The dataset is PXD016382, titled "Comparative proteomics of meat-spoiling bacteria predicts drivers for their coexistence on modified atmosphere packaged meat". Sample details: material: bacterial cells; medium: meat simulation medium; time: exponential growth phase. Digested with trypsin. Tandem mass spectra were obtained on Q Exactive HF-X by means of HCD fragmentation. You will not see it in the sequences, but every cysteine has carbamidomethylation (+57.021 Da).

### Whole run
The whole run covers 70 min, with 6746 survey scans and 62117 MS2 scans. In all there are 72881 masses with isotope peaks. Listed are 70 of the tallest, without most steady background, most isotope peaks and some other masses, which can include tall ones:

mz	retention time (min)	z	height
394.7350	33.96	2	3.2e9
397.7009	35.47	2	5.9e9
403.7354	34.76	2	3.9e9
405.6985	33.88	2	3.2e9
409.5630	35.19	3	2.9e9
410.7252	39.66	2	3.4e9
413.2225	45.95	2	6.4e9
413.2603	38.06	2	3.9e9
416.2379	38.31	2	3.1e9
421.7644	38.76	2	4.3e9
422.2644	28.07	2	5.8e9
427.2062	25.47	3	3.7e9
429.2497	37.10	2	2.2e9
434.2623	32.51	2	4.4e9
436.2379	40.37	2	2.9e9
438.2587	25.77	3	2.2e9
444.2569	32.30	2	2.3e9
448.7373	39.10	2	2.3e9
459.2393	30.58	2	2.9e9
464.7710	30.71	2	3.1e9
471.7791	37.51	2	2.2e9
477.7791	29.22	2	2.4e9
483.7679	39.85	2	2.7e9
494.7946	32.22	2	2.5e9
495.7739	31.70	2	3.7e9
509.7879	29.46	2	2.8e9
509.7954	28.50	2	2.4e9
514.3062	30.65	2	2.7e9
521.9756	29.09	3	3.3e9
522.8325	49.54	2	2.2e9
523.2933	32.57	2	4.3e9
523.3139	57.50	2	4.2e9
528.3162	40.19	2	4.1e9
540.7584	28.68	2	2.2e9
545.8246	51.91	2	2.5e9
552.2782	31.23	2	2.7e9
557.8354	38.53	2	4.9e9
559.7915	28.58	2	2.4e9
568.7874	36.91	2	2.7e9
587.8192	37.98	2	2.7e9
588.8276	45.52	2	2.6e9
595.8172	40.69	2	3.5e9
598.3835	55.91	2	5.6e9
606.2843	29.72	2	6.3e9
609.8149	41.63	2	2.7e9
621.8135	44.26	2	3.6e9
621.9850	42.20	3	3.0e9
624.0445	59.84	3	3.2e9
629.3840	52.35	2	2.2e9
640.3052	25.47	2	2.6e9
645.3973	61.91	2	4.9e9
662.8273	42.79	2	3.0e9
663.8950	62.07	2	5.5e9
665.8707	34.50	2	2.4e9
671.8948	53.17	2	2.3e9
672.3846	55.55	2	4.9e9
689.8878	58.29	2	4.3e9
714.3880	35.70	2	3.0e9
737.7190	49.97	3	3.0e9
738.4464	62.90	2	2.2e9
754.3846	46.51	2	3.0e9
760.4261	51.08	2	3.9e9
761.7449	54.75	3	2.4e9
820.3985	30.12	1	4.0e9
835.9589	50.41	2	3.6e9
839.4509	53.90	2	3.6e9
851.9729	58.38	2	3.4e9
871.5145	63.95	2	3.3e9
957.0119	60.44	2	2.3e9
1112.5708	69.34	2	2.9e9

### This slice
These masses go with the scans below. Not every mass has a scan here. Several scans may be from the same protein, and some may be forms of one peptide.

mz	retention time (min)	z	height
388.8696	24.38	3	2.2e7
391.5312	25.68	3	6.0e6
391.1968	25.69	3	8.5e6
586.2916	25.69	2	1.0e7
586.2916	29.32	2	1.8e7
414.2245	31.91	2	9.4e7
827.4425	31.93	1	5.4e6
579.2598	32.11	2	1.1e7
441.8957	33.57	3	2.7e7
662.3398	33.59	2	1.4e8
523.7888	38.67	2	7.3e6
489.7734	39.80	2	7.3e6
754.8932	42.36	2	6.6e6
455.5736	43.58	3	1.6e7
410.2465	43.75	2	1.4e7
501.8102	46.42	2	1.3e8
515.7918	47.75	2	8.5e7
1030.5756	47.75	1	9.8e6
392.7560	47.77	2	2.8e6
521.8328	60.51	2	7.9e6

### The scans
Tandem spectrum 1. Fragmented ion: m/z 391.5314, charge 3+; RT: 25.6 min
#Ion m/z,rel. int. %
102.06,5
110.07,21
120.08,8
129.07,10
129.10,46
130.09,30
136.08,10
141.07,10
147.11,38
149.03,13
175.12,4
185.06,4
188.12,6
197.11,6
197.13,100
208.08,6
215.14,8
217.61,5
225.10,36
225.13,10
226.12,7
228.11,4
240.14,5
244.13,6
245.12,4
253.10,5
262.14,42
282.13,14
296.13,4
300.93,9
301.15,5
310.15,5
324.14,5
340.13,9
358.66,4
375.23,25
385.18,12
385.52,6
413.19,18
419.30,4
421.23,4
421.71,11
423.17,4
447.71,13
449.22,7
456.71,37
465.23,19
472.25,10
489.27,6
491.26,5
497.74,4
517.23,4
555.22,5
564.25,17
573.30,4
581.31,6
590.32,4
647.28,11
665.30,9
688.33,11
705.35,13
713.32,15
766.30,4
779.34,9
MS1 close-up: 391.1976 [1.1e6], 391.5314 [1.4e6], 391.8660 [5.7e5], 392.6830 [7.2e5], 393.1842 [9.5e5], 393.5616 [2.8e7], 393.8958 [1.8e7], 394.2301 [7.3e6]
Match: ELSHDTNLDK at M+1 (99%)
From: MarR family transcriptional regulator (CKN69_10090, A0A7Z8CZ27)
Matched peaks: 129.10 -> y1-H2O; 262.14 -> y2; 147.11 -> y1; 456.71 -> y8-NH3^2; 225.10 -> internal SH; 130.09 -> y1-NH3; 375.23 -> y3; 110.07 -> imm H; 465.23 -> y8^2; 564.25 -> b5-H2O; 705.35 -> y6; 421.71 -> y7^2; 688.33 -> y6-NH3; 225.13 -> b2-H2O; 472.25 -> y4-NH3; 779.34 -> b7-H2O; 340.13 -> internal SHD; 665.30 -> b6-H2O; 215.14 -> a2; 449.22 -> b4-H2O; 244.13 -> y2-H2O; 385.52 -> precursor-NH3^3; 188.12 -> y3^2; 489.27 -> y4; 102.06 -> a1; 253.10 -> internal HD; 573.30 -> y5-NH3; 245.12 -> y2-NH3; 590.32 -> y5

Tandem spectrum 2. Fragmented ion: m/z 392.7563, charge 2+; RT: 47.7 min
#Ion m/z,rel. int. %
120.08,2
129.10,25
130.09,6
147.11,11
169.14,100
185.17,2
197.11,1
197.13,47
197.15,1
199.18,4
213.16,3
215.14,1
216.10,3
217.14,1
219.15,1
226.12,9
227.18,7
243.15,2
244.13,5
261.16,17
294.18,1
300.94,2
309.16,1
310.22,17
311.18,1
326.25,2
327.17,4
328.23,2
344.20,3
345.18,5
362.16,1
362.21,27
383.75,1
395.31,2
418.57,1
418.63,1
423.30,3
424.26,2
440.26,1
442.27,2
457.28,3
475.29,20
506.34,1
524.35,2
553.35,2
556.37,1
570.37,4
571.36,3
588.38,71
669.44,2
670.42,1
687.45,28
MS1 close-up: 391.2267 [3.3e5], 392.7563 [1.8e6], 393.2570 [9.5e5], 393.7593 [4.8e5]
Match: PVLLTNK (95%)
From: Cytidine deaminase (CKN69_09740, A0A5F0MD99)
Matched peaks: 169.14 -> a2; 588.38 -> y5; 197.13 -> b2; 687.45 -> y6; 362.21 -> y3; 129.10 -> y1-H2O; 475.29 -> y4; 310.22 -> b3; 261.16 -> y2; 147.11 -> y1; 227.18 -> internal LL; 130.09 -> y1-NH3; 345.18 -> y3-NH3; 244.13 -> y2-NH3; 570.37 -> y5-H2O; 199.18 -> internal LL-CO; 571.36 -> y5-NH3; 213.16 -> internal VL; 423.30 -> b4; 457.28 -> y4-H2O; 216.10 -> internal TN; 344.20 -> y3-H2O; 328.23 -> internal LLT; 243.15 -> y2-H2O; 442.27 -> internal LLTN; 185.17 -> internal VL-CO; 395.31 -> a4; 669.44 -> y6-H2O; 524.35 -> b5; 326.25 -> internal VLL; 215.14 -> internal LT; 670.42 -> y6-NH3; 506.34 -> b5-H2O; 383.75 -> precursor-H2O^2

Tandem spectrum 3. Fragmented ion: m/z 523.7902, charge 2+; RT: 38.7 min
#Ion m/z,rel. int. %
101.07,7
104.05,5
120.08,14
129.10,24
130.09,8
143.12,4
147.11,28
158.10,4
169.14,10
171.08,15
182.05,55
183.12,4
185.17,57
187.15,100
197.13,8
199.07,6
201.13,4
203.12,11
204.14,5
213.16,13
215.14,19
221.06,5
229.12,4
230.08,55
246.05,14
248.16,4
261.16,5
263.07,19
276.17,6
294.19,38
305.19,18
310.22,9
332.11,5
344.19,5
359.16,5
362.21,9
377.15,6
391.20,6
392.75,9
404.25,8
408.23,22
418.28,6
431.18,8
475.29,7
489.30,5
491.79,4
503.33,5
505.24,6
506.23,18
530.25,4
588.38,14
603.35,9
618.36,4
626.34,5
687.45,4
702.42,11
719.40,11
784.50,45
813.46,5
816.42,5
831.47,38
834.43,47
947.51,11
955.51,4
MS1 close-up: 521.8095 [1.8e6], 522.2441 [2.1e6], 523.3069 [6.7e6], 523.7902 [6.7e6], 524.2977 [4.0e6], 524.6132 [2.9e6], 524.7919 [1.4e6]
Against scan 2, the neutral mass is about 262.07 Da heavier. The peaks in common include scan 2's y1, y2, y3, y4, y5 and y6.
Match: DM[Oxidation]PVLLTNK (99%)
From: Cytidine deaminase (CKN69_09740, A0A5F0MD99)
Matched peaks: 784.50 -> y7; 147.11 -> y1; 129.10 -> y1-H2O; 263.07 -> b2; 588.38 -> y5; 392.75 -> y7^2; 362.21 -> y3; 130.09 -> y1-NH3; 475.29 -> y4; 199.07 -> b2-CH4SO; 261.16 -> y2; 104.05 -> imm M; 491.79 -> precursor-CH4SO^2; 687.45 -> y6
Apparently also in the isolation window: TIEVNAGLTK [z=2] - 215.14 -> b2; 248.16 -> y2; 344.19 -> b3; 603.35 -> y6; 702.42 -> y7; 831.47 -> y8

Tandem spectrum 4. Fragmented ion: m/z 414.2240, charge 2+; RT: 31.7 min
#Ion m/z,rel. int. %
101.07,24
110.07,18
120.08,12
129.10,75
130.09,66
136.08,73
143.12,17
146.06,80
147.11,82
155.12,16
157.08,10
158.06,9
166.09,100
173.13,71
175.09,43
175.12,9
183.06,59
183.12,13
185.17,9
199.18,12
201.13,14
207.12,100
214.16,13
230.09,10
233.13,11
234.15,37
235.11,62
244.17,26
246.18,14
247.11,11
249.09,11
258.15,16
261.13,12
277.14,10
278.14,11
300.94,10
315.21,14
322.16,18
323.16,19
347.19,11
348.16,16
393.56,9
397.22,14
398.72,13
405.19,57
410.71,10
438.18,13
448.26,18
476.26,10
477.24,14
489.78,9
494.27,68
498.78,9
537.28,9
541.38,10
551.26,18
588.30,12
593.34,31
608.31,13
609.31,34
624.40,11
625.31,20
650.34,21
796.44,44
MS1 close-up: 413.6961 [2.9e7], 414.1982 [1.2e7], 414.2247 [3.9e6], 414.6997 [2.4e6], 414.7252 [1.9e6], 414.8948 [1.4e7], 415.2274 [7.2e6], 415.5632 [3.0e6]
Match: AYVPYSK (99%)
From: Cytidine deaminase (CKN69_09740, A0A5F0MD99)
Matched peaks: 207.12 -> a2; 147.11 -> y1; 129.10 -> y1-H2O; 136.08 -> imm Y; 494.27 -> y4; 130.09 -> y1-NH3; 235.11 -> b2; 234.15 -> y2; 593.34 -> y5; 348.16 -> internal PYS; 397.22 -> y3; 476.26 -> y4-H2O

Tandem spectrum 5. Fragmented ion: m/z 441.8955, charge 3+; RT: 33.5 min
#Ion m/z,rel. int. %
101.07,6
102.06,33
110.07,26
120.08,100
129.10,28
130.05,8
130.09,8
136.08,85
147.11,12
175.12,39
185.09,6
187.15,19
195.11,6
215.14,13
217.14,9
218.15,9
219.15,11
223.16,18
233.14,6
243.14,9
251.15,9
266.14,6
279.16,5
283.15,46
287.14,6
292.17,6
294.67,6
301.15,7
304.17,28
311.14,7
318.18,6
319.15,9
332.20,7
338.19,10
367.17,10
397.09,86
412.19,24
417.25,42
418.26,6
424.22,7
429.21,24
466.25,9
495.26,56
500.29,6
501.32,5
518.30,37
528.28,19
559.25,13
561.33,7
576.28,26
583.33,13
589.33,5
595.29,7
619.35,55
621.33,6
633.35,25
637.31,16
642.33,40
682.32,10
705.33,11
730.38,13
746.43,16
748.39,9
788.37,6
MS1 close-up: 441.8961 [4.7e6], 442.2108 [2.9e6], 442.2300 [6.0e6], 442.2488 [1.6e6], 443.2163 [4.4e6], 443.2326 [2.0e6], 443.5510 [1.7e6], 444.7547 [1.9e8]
Match: KGDQFETTIER (99%)
From: Cytidine deaminase (CKN69_09740, A0A5F0MD99)
Matched peaks: 120.08 -> imm F; 619.35 -> y5; 283.15 -> b3-H2O; 417.25 -> y3; 175.12 -> y1; 518.30 -> y4; 102.06 -> imm E; 304.17 -> y2; 576.28 -> b5; 429.21 -> b4; 412.19 -> b4-NH3; 730.38 -> y6-H2O; 705.33 -> b6; 748.39 -> y6; 301.15 -> b3; 101.07 -> imm Q; 500.29 -> y4-H2O; 287.14 -> y2-NH3; 788.37 -> b7-H2O

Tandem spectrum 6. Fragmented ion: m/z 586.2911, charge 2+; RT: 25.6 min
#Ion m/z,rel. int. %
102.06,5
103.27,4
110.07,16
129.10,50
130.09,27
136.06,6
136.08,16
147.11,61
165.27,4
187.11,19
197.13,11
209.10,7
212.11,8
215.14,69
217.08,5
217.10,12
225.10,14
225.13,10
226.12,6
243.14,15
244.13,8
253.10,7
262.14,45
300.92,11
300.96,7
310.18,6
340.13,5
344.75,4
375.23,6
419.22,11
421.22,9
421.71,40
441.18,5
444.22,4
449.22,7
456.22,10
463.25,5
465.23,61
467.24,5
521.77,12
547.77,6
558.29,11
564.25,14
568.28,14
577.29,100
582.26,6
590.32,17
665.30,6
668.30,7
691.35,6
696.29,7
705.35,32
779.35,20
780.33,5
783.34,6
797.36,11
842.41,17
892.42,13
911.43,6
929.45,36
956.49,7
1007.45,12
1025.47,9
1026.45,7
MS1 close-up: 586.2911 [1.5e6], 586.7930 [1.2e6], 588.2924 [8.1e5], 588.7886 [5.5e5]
Match: ELSHDTNLDK (99%)
From: MarR family transcriptional regulator (CKN69_10090, A0A7Z8CZ27)
Matched peaks: 577.29 -> precursor-H2O^2; 215.14 -> a2; 465.23 -> y8^2; 147.11 -> y1; 129.10 -> y1-H2O; 262.14 -> y2; 421.71 -> y7^2; 929.45 -> y8; 705.35 -> y6; 130.09 -> y1-NH3; 779.35 -> b7-H2O; 842.41 -> y7; 590.32 -> y5; 110.07 -> imm H; 243.14 -> b2; 564.25 -> b5-H2O; 225.10 -> internal SH; 892.42 -> b8-H2O; 521.77 -> y9^2; 1007.45 -> b9-H2O; 797.36 -> b7; 456.22 -> y8-H2O^2; 225.13 -> b2-H2O; 1025.47 -> b9; 244.13 -> y2-H2O; 449.22 -> b4-H2O; 253.10 -> internal HD; 375.23 -> y3; 665.30 -> b6-H2O; 582.26 -> b5; 911.43 -> y8-H2O; 467.24 -> b4; 780.33 -> b7-NH3; 340.13 -> internal SHD; 217.08 -> internal DT; 102.06 -> a1; 441.18 -> internal SHDT; 444.22 -> internal DTNL

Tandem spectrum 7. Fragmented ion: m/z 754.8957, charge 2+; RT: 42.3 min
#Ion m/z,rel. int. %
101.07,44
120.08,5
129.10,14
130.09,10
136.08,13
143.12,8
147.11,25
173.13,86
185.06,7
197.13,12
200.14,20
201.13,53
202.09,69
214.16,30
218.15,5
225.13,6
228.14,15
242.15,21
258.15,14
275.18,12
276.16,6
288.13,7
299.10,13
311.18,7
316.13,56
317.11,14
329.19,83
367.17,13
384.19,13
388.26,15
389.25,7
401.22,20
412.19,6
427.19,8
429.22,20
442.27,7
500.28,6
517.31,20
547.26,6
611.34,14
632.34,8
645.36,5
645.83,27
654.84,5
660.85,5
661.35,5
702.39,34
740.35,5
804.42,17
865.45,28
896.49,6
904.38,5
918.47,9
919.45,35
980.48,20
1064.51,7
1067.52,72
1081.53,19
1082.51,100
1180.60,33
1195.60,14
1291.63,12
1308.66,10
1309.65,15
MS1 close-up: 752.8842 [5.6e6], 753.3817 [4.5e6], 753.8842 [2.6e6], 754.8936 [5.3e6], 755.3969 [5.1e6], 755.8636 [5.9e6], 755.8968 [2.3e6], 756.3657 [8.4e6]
Match: TVQISDYGQELQK (99%)
From: MarR family transcriptional regulator (CKN69_10090, A0A7Z8CZ27)
Matched peaks: 173.13 -> a2; 329.19 -> b3; 1067.52 -> y9; 201.13 -> b2; 101.07 -> imm Q; 702.39 -> y6; 1180.60 -> y10; 214.16 -> internal QI-CO; 865.45 -> y7; 645.83 -> y11-H2O^2; 147.11 -> y1; 242.15 -> internal QI; 200.14 -> internal VQ-CO; 980.48 -> y8; 517.31 -> y4; 228.14 -> internal VQ; 388.26 -> y3; 129.10 -> y1-H2O; 258.15 -> y2-NH3; 136.08 -> imm Y; 1291.63 -> y11-NH3; 275.18 -> y2; 130.09 -> y1-NH3; 1308.66 -> y11; 442.27 -> b4; 311.18 -> b3-H2O; 500.28 -> y4-NH3; 645.36 -> y5

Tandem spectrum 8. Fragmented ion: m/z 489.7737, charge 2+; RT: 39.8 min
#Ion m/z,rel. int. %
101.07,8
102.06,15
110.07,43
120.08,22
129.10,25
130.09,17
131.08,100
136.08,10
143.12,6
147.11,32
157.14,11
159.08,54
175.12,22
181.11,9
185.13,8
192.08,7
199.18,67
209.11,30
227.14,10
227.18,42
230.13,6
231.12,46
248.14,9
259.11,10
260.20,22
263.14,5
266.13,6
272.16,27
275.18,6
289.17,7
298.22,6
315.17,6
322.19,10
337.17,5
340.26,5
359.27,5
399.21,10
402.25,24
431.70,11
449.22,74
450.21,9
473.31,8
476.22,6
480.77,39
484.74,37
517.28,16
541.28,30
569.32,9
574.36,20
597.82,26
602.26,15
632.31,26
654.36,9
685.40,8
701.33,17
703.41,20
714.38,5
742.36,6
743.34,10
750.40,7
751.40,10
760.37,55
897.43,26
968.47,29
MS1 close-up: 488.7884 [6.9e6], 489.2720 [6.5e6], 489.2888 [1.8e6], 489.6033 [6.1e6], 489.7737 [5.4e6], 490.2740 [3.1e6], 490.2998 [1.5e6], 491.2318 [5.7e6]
Match: QFETNVLK (99%)
From: MarR family transcriptional regulator (CKN69_10090, A0A7Z8CZ27)
Matched peaks: 480.77 -> precursor-H2O^2; 147.11 -> y1; 129.10 -> y1-H2O; 120.08 -> imm F; 260.20 -> y2; 574.36 -> y5; 703.41 -> y6; 701.33 -> b6-H2O; 130.09 -> y1-NH3; 602.26 -> b5-H2O; 102.06 -> imm E; 259.11 -> b2-NH3; 248.14 -> a2; 685.40 -> y6-H2O; 473.31 -> y4; 101.07 -> a1; 359.27 -> y3
Apparently also in the isolation window: SALLIAHQDDINR [z=3] - 159.08 -> b2; 175.12 -> y1; 272.16 -> b3; 289.17 -> y2; 402.25 -> y3; 517.28 -> y4; 632.31 -> y5; 760.37 -> y6; 897.43 -> y7; 968.47 -> y8

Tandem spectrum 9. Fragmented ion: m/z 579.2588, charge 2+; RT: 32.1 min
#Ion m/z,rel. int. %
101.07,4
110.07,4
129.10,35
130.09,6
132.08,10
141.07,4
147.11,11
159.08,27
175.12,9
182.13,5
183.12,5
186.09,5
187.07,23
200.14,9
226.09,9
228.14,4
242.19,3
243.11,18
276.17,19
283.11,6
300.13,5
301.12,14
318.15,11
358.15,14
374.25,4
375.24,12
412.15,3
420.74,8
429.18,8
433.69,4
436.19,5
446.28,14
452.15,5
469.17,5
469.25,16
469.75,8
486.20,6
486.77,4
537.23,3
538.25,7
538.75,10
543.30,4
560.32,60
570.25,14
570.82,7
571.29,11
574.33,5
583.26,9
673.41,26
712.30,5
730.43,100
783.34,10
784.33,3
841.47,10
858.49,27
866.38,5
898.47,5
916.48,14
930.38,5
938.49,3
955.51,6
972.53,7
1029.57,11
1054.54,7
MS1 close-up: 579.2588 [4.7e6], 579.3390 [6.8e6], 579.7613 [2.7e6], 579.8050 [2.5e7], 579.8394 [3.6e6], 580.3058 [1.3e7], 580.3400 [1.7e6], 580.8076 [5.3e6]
Match: QVM[Oxidation]AEFCEK (90%)
From: Cytidine deaminase (CKN69_09740, A0A5F0MD99)
Matched peaks: 129.10 -> y1-H2O; 570.25 -> precursor-H2O^2; 358.15 -> b3-NH3; 147.11 -> y1; 783.34 -> y6; 583.26 -> y4; 200.14 -> a2; 429.18 -> b4-NH3; 130.09 -> y1-NH3; 930.38 -> y7; 866.38 -> y7-CH4SO; 712.30 -> y5; 436.19 -> y3; 101.07 -> a1; 228.14 -> b2
Apparently also in the isolation window: DANQGINAVTR [z=2] - 175.12 -> y1; 187.07 -> b2; 276.17 -> y2; 301.12 -> b3; 375.24 -> y3; 446.28 -> y4; 486.20 -> b5; 560.32 -> y5; 673.41 -> y6; 730.43 -> y7; 858.49 -> y8; 972.53 -> y9

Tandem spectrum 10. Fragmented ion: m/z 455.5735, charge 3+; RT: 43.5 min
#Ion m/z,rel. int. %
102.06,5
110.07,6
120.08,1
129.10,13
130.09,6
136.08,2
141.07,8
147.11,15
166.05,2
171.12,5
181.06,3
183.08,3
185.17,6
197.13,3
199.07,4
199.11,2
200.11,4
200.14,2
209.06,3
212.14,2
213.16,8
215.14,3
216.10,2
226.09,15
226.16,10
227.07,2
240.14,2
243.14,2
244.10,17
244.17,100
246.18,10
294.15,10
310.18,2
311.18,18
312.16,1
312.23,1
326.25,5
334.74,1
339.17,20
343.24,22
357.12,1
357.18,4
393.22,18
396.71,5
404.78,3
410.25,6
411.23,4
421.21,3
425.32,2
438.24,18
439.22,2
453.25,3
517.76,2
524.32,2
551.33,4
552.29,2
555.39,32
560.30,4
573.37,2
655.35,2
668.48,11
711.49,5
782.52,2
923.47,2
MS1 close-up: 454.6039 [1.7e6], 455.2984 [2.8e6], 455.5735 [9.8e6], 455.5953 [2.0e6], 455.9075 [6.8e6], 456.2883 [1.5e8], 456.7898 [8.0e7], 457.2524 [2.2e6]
Match: AQLEDFHTLYK (90%)
From: MarR family transcriptional regulator (CKN69_10090, A0A7Z8CZ27)
Matched peaks: 147.11 -> y1; 129.10 -> y1-H2O; 130.09 -> y1-NH3; 110.07 -> imm H; 102.06 -> imm E; 200.11 -> b2; 183.08 -> b2-NH3; 136.08 -> imm Y; 524.32 -> y4; 310.18 -> y2; 517.76 -> y8-H2O^2; 923.47 -> y7; 120.08 -> imm F

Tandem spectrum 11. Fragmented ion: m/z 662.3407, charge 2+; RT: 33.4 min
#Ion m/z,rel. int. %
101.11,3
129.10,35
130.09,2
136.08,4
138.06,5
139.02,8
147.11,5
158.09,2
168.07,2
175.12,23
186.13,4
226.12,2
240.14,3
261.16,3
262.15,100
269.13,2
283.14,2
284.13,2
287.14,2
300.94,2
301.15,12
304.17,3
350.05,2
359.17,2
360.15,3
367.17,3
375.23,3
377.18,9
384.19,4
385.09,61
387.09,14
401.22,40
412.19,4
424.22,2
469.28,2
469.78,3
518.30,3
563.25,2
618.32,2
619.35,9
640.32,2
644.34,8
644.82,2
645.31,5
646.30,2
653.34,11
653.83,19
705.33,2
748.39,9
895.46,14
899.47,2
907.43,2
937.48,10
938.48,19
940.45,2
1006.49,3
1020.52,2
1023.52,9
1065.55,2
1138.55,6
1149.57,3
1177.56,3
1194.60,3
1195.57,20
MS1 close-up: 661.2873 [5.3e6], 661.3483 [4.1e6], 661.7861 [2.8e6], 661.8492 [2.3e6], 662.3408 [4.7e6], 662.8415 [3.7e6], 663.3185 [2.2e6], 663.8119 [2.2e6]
Same neutral mass as scan 5, at another charge and at about the same time. Recurring here: that scan's b3, b6, y1, y2, y4, y5 and y6.
Match: KGDQFETTIER (99%)
From: Cytidine deaminase (CKN69_09740, A0A5F0MD99)
Matched peaks: 175.12 -> y1; 1195.57 -> y10; 653.83 -> precursor-NH3^2; 895.46 -> y7; 301.15 -> b3; 653.34 -> precursor-H2O^2; 619.35 -> y5; 1023.52 -> y8; 748.39 -> y6; 1138.55 -> y9; 186.13 -> b2; 412.19 -> b4-NH3; 518.30 -> y4; 304.17 -> y2; 1006.49 -> y8-NH3; 1177.56 -> y10-H2O; 1149.57 -> b10; 101.11 -> a1; 287.14 -> y2-NH3; 705.33 -> b6; 158.09 -> y1-NH3; 283.14 -> b3-H2O; 1020.52 -> b9; 284.13 -> b3-NH3; 907.43 -> b8

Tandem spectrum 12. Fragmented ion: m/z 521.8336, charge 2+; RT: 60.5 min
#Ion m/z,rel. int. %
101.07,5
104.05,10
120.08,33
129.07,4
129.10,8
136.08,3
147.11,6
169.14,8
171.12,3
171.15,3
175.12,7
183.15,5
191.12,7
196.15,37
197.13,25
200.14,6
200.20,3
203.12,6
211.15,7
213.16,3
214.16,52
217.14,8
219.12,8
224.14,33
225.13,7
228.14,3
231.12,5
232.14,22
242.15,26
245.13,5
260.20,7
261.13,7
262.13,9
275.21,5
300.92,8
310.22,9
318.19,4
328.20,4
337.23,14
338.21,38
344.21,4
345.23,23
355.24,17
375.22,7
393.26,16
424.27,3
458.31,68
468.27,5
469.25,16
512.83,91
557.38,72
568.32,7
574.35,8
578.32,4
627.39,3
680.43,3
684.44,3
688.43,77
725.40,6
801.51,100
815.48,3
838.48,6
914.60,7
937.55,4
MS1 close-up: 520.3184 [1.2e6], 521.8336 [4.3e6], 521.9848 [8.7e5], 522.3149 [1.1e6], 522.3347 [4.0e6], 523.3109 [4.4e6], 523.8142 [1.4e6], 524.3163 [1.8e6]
Match: QLLMVLLGR (99%)
From: MarR family transcriptional regulator (CKN69_10090, A0A7Z8CZ27)
Matched peaks: 801.51 -> y7; 512.83 -> precursor-H2O^2; 688.43 -> y6; 557.38 -> y5; 458.31 -> y4; 214.16 -> a2; 338.21 -> b3-NH3; 224.14 -> b2-H2O; 242.15 -> b2; 345.23 -> y3; 232.14 -> y2; 355.24 -> b3; 469.25 -> b4-NH3; 337.23 -> b3-H2O; 104.05 -> imm M; 217.14 -> internal LM-CO; 914.60 -> y8; 568.32 -> b5-NH3; 175.12 -> y1; 225.13 -> b2-NH3; 203.12 -> internal MV-CO; 468.27 -> b4-H2O; 245.13 -> internal LM; 231.12 -> internal MV; 101.07 -> a1; 344.21 -> internal LMV; 328.20 -> y3-NH3; 171.12 -> internal LG; 680.43 -> b6-H2O; 213.16 -> internal VL

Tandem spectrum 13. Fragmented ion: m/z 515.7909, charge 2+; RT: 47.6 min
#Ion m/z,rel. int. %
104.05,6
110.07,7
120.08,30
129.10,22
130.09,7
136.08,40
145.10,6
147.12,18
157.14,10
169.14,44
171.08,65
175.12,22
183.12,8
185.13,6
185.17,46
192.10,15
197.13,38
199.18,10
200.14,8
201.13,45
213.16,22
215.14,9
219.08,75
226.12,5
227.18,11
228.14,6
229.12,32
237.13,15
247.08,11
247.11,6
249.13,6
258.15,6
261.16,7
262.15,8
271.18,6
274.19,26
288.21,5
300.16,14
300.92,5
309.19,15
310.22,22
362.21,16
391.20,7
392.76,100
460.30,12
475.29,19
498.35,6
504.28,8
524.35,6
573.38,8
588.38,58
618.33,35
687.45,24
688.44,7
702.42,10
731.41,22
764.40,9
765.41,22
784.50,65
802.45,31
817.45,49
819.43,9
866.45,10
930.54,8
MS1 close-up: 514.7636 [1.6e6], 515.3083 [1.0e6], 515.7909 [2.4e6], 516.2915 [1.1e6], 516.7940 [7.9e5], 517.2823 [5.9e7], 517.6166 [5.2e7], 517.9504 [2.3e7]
Compared with scan 3, the neutral mass is about 16.00 Da lighter. Recurring here: that scan's y1, y2, y3, y4, y5, y6, y7 and y7^2. Moved by the same mass: scan 3's b2 to 247.08.
Match: DMPVLLTNK (99%)
From: Cytidine deaminase (CKN69_09740, A0A5F0MD99)
Matched peaks: 392.76 -> y7^2; 219.08 -> a2; 784.50 -> y7; 588.38 -> y5; 687.45 -> y6; 129.10 -> y1-H2O; 310.22 -> internal PVL; 475.29 -> y4; 147.12 -> y1; 362.21 -> y3; 247.08 -> b2; 866.45 -> b8-H2O; 130.09 -> y1-NH3; 261.16 -> y2; 104.05 -> imm M; 524.35 -> internal PVLLT

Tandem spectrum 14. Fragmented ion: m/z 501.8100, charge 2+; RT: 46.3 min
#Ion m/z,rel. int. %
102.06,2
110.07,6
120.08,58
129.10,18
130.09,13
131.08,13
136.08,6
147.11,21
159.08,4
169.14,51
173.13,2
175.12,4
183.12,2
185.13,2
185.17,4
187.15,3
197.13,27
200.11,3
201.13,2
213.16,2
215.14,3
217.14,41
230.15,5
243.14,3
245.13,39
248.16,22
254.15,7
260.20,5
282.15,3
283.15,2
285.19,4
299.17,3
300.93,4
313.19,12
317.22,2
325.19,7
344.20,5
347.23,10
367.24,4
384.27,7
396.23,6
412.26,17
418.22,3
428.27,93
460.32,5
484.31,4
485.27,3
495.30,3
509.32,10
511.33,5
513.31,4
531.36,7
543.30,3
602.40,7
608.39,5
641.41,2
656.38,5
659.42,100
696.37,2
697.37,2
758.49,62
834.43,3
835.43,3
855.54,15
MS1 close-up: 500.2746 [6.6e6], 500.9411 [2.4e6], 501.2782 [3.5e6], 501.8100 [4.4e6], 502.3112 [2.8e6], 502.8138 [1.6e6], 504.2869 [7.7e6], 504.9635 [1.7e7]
Match: FPVGAALVTK (99%)
From: Cytidine deaminase (CKN69_09740, A0A5F0MD99)
Matched peaks: 659.42 -> y7; 428.27 -> y9^2; 758.49 -> y8; 120.08 -> imm F; 169.14 -> internal PV-CO; 217.14 -> a2; 245.13 -> b2; 197.13 -> internal PV; 248.16 -> y2; 147.11 -> y1; 129.10 -> y1-H2O; 855.54 -> y9; 130.09 -> y1-NH3; 313.19 -> internal GAAL; 347.23 -> y3; 509.32 -> internal PVGAAL; 254.15 -> internal PVG; 531.36 -> y5; 602.40 -> y6; 325.19 -> internal PVGA; 396.23 -> internal PVGAA; 230.15 -> y2-H2O; 656.38 -> b7; 460.32 -> y4; 344.20 -> b3; 185.17 -> internal LV-CO; 200.11 -> internal GAA; 299.17 -> internal VGAA; 543.30 -> b6; 183.12 -> internal VT-H2O; 173.13 -> internal VT-CO; 185.13 -> internal AL; 201.13 -> internal VT; 213.16 -> internal LV; 641.41 -> y7-H2O

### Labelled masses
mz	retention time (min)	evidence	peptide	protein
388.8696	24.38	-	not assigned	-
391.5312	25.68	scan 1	ELSHDTNLDK at M+1	MarR family transcriptional regulator (A0A7Z8CZ27)
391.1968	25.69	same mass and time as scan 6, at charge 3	ELSHDTNLDK	MarR family transcriptional regulator (A0A7Z8CZ27)
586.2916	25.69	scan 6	ELSHDTNLDK	MarR family transcriptional regulator (A0A7Z8CZ27)
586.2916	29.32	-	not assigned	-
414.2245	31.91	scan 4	AYVPYSK	Cytidine deaminase (A0A5F0MD99)
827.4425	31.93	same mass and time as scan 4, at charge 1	AYVPYSK	Cytidine deaminase (A0A5F0MD99)
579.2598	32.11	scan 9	QVM[Oxidation]AEFCEK	Cytidine deaminase (A0A5F0MD99)
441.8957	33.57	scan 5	KGDQFETTIER	Cytidine deaminase (A0A5F0MD99)
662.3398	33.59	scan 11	KGDQFETTIER	Cytidine deaminase (A0A5F0MD99)
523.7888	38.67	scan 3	DM[Oxidation]PVLLTNK	Cytidine deaminase (A0A5F0MD99)
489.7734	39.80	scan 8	QFETNVLK	MarR family transcriptional regulator (A0A7Z8CZ27)
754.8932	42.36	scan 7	TVQISDYGQELQK	MarR family transcriptional regulator (A0A7Z8CZ27)
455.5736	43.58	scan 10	AQLEDFHTLYK	MarR family transcriptional regulator (A0A7Z8CZ27)
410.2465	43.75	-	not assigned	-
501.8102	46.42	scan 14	FPVGAALVTK	Cytidine deaminase (A0A5F0MD99)
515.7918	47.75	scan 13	DMPVLLTNK	Cytidine deaminase (A0A5F0MD99)
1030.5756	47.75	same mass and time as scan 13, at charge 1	DMPVLLTNK	Cytidine deaminase (A0A5F0MD99)
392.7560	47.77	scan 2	PVLLTNK	Cytidine deaminase (A0A5F0MD99)
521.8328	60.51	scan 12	QLLMVLLGR	MarR family transcriptional regulator (A0A7Z8CZ27)

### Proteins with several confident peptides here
- Scans 1, 6, 7, 8, 10 and 12: 5 peptides of MarR family transcriptional regulator (CKN69_10090, A0A7Z8CZ27). These scans cover residues 12-30, 54-63, 91-103 and 126-134 of its 142 residues.
- Scans 2, 3, 4, 5, 9, 11, 13 and 14: 6 peptides of Cytidine deaminase (CKN69_09740, A0A5F0MD99). These scans cover residues 5-21 and 79-107 of its 119 residues.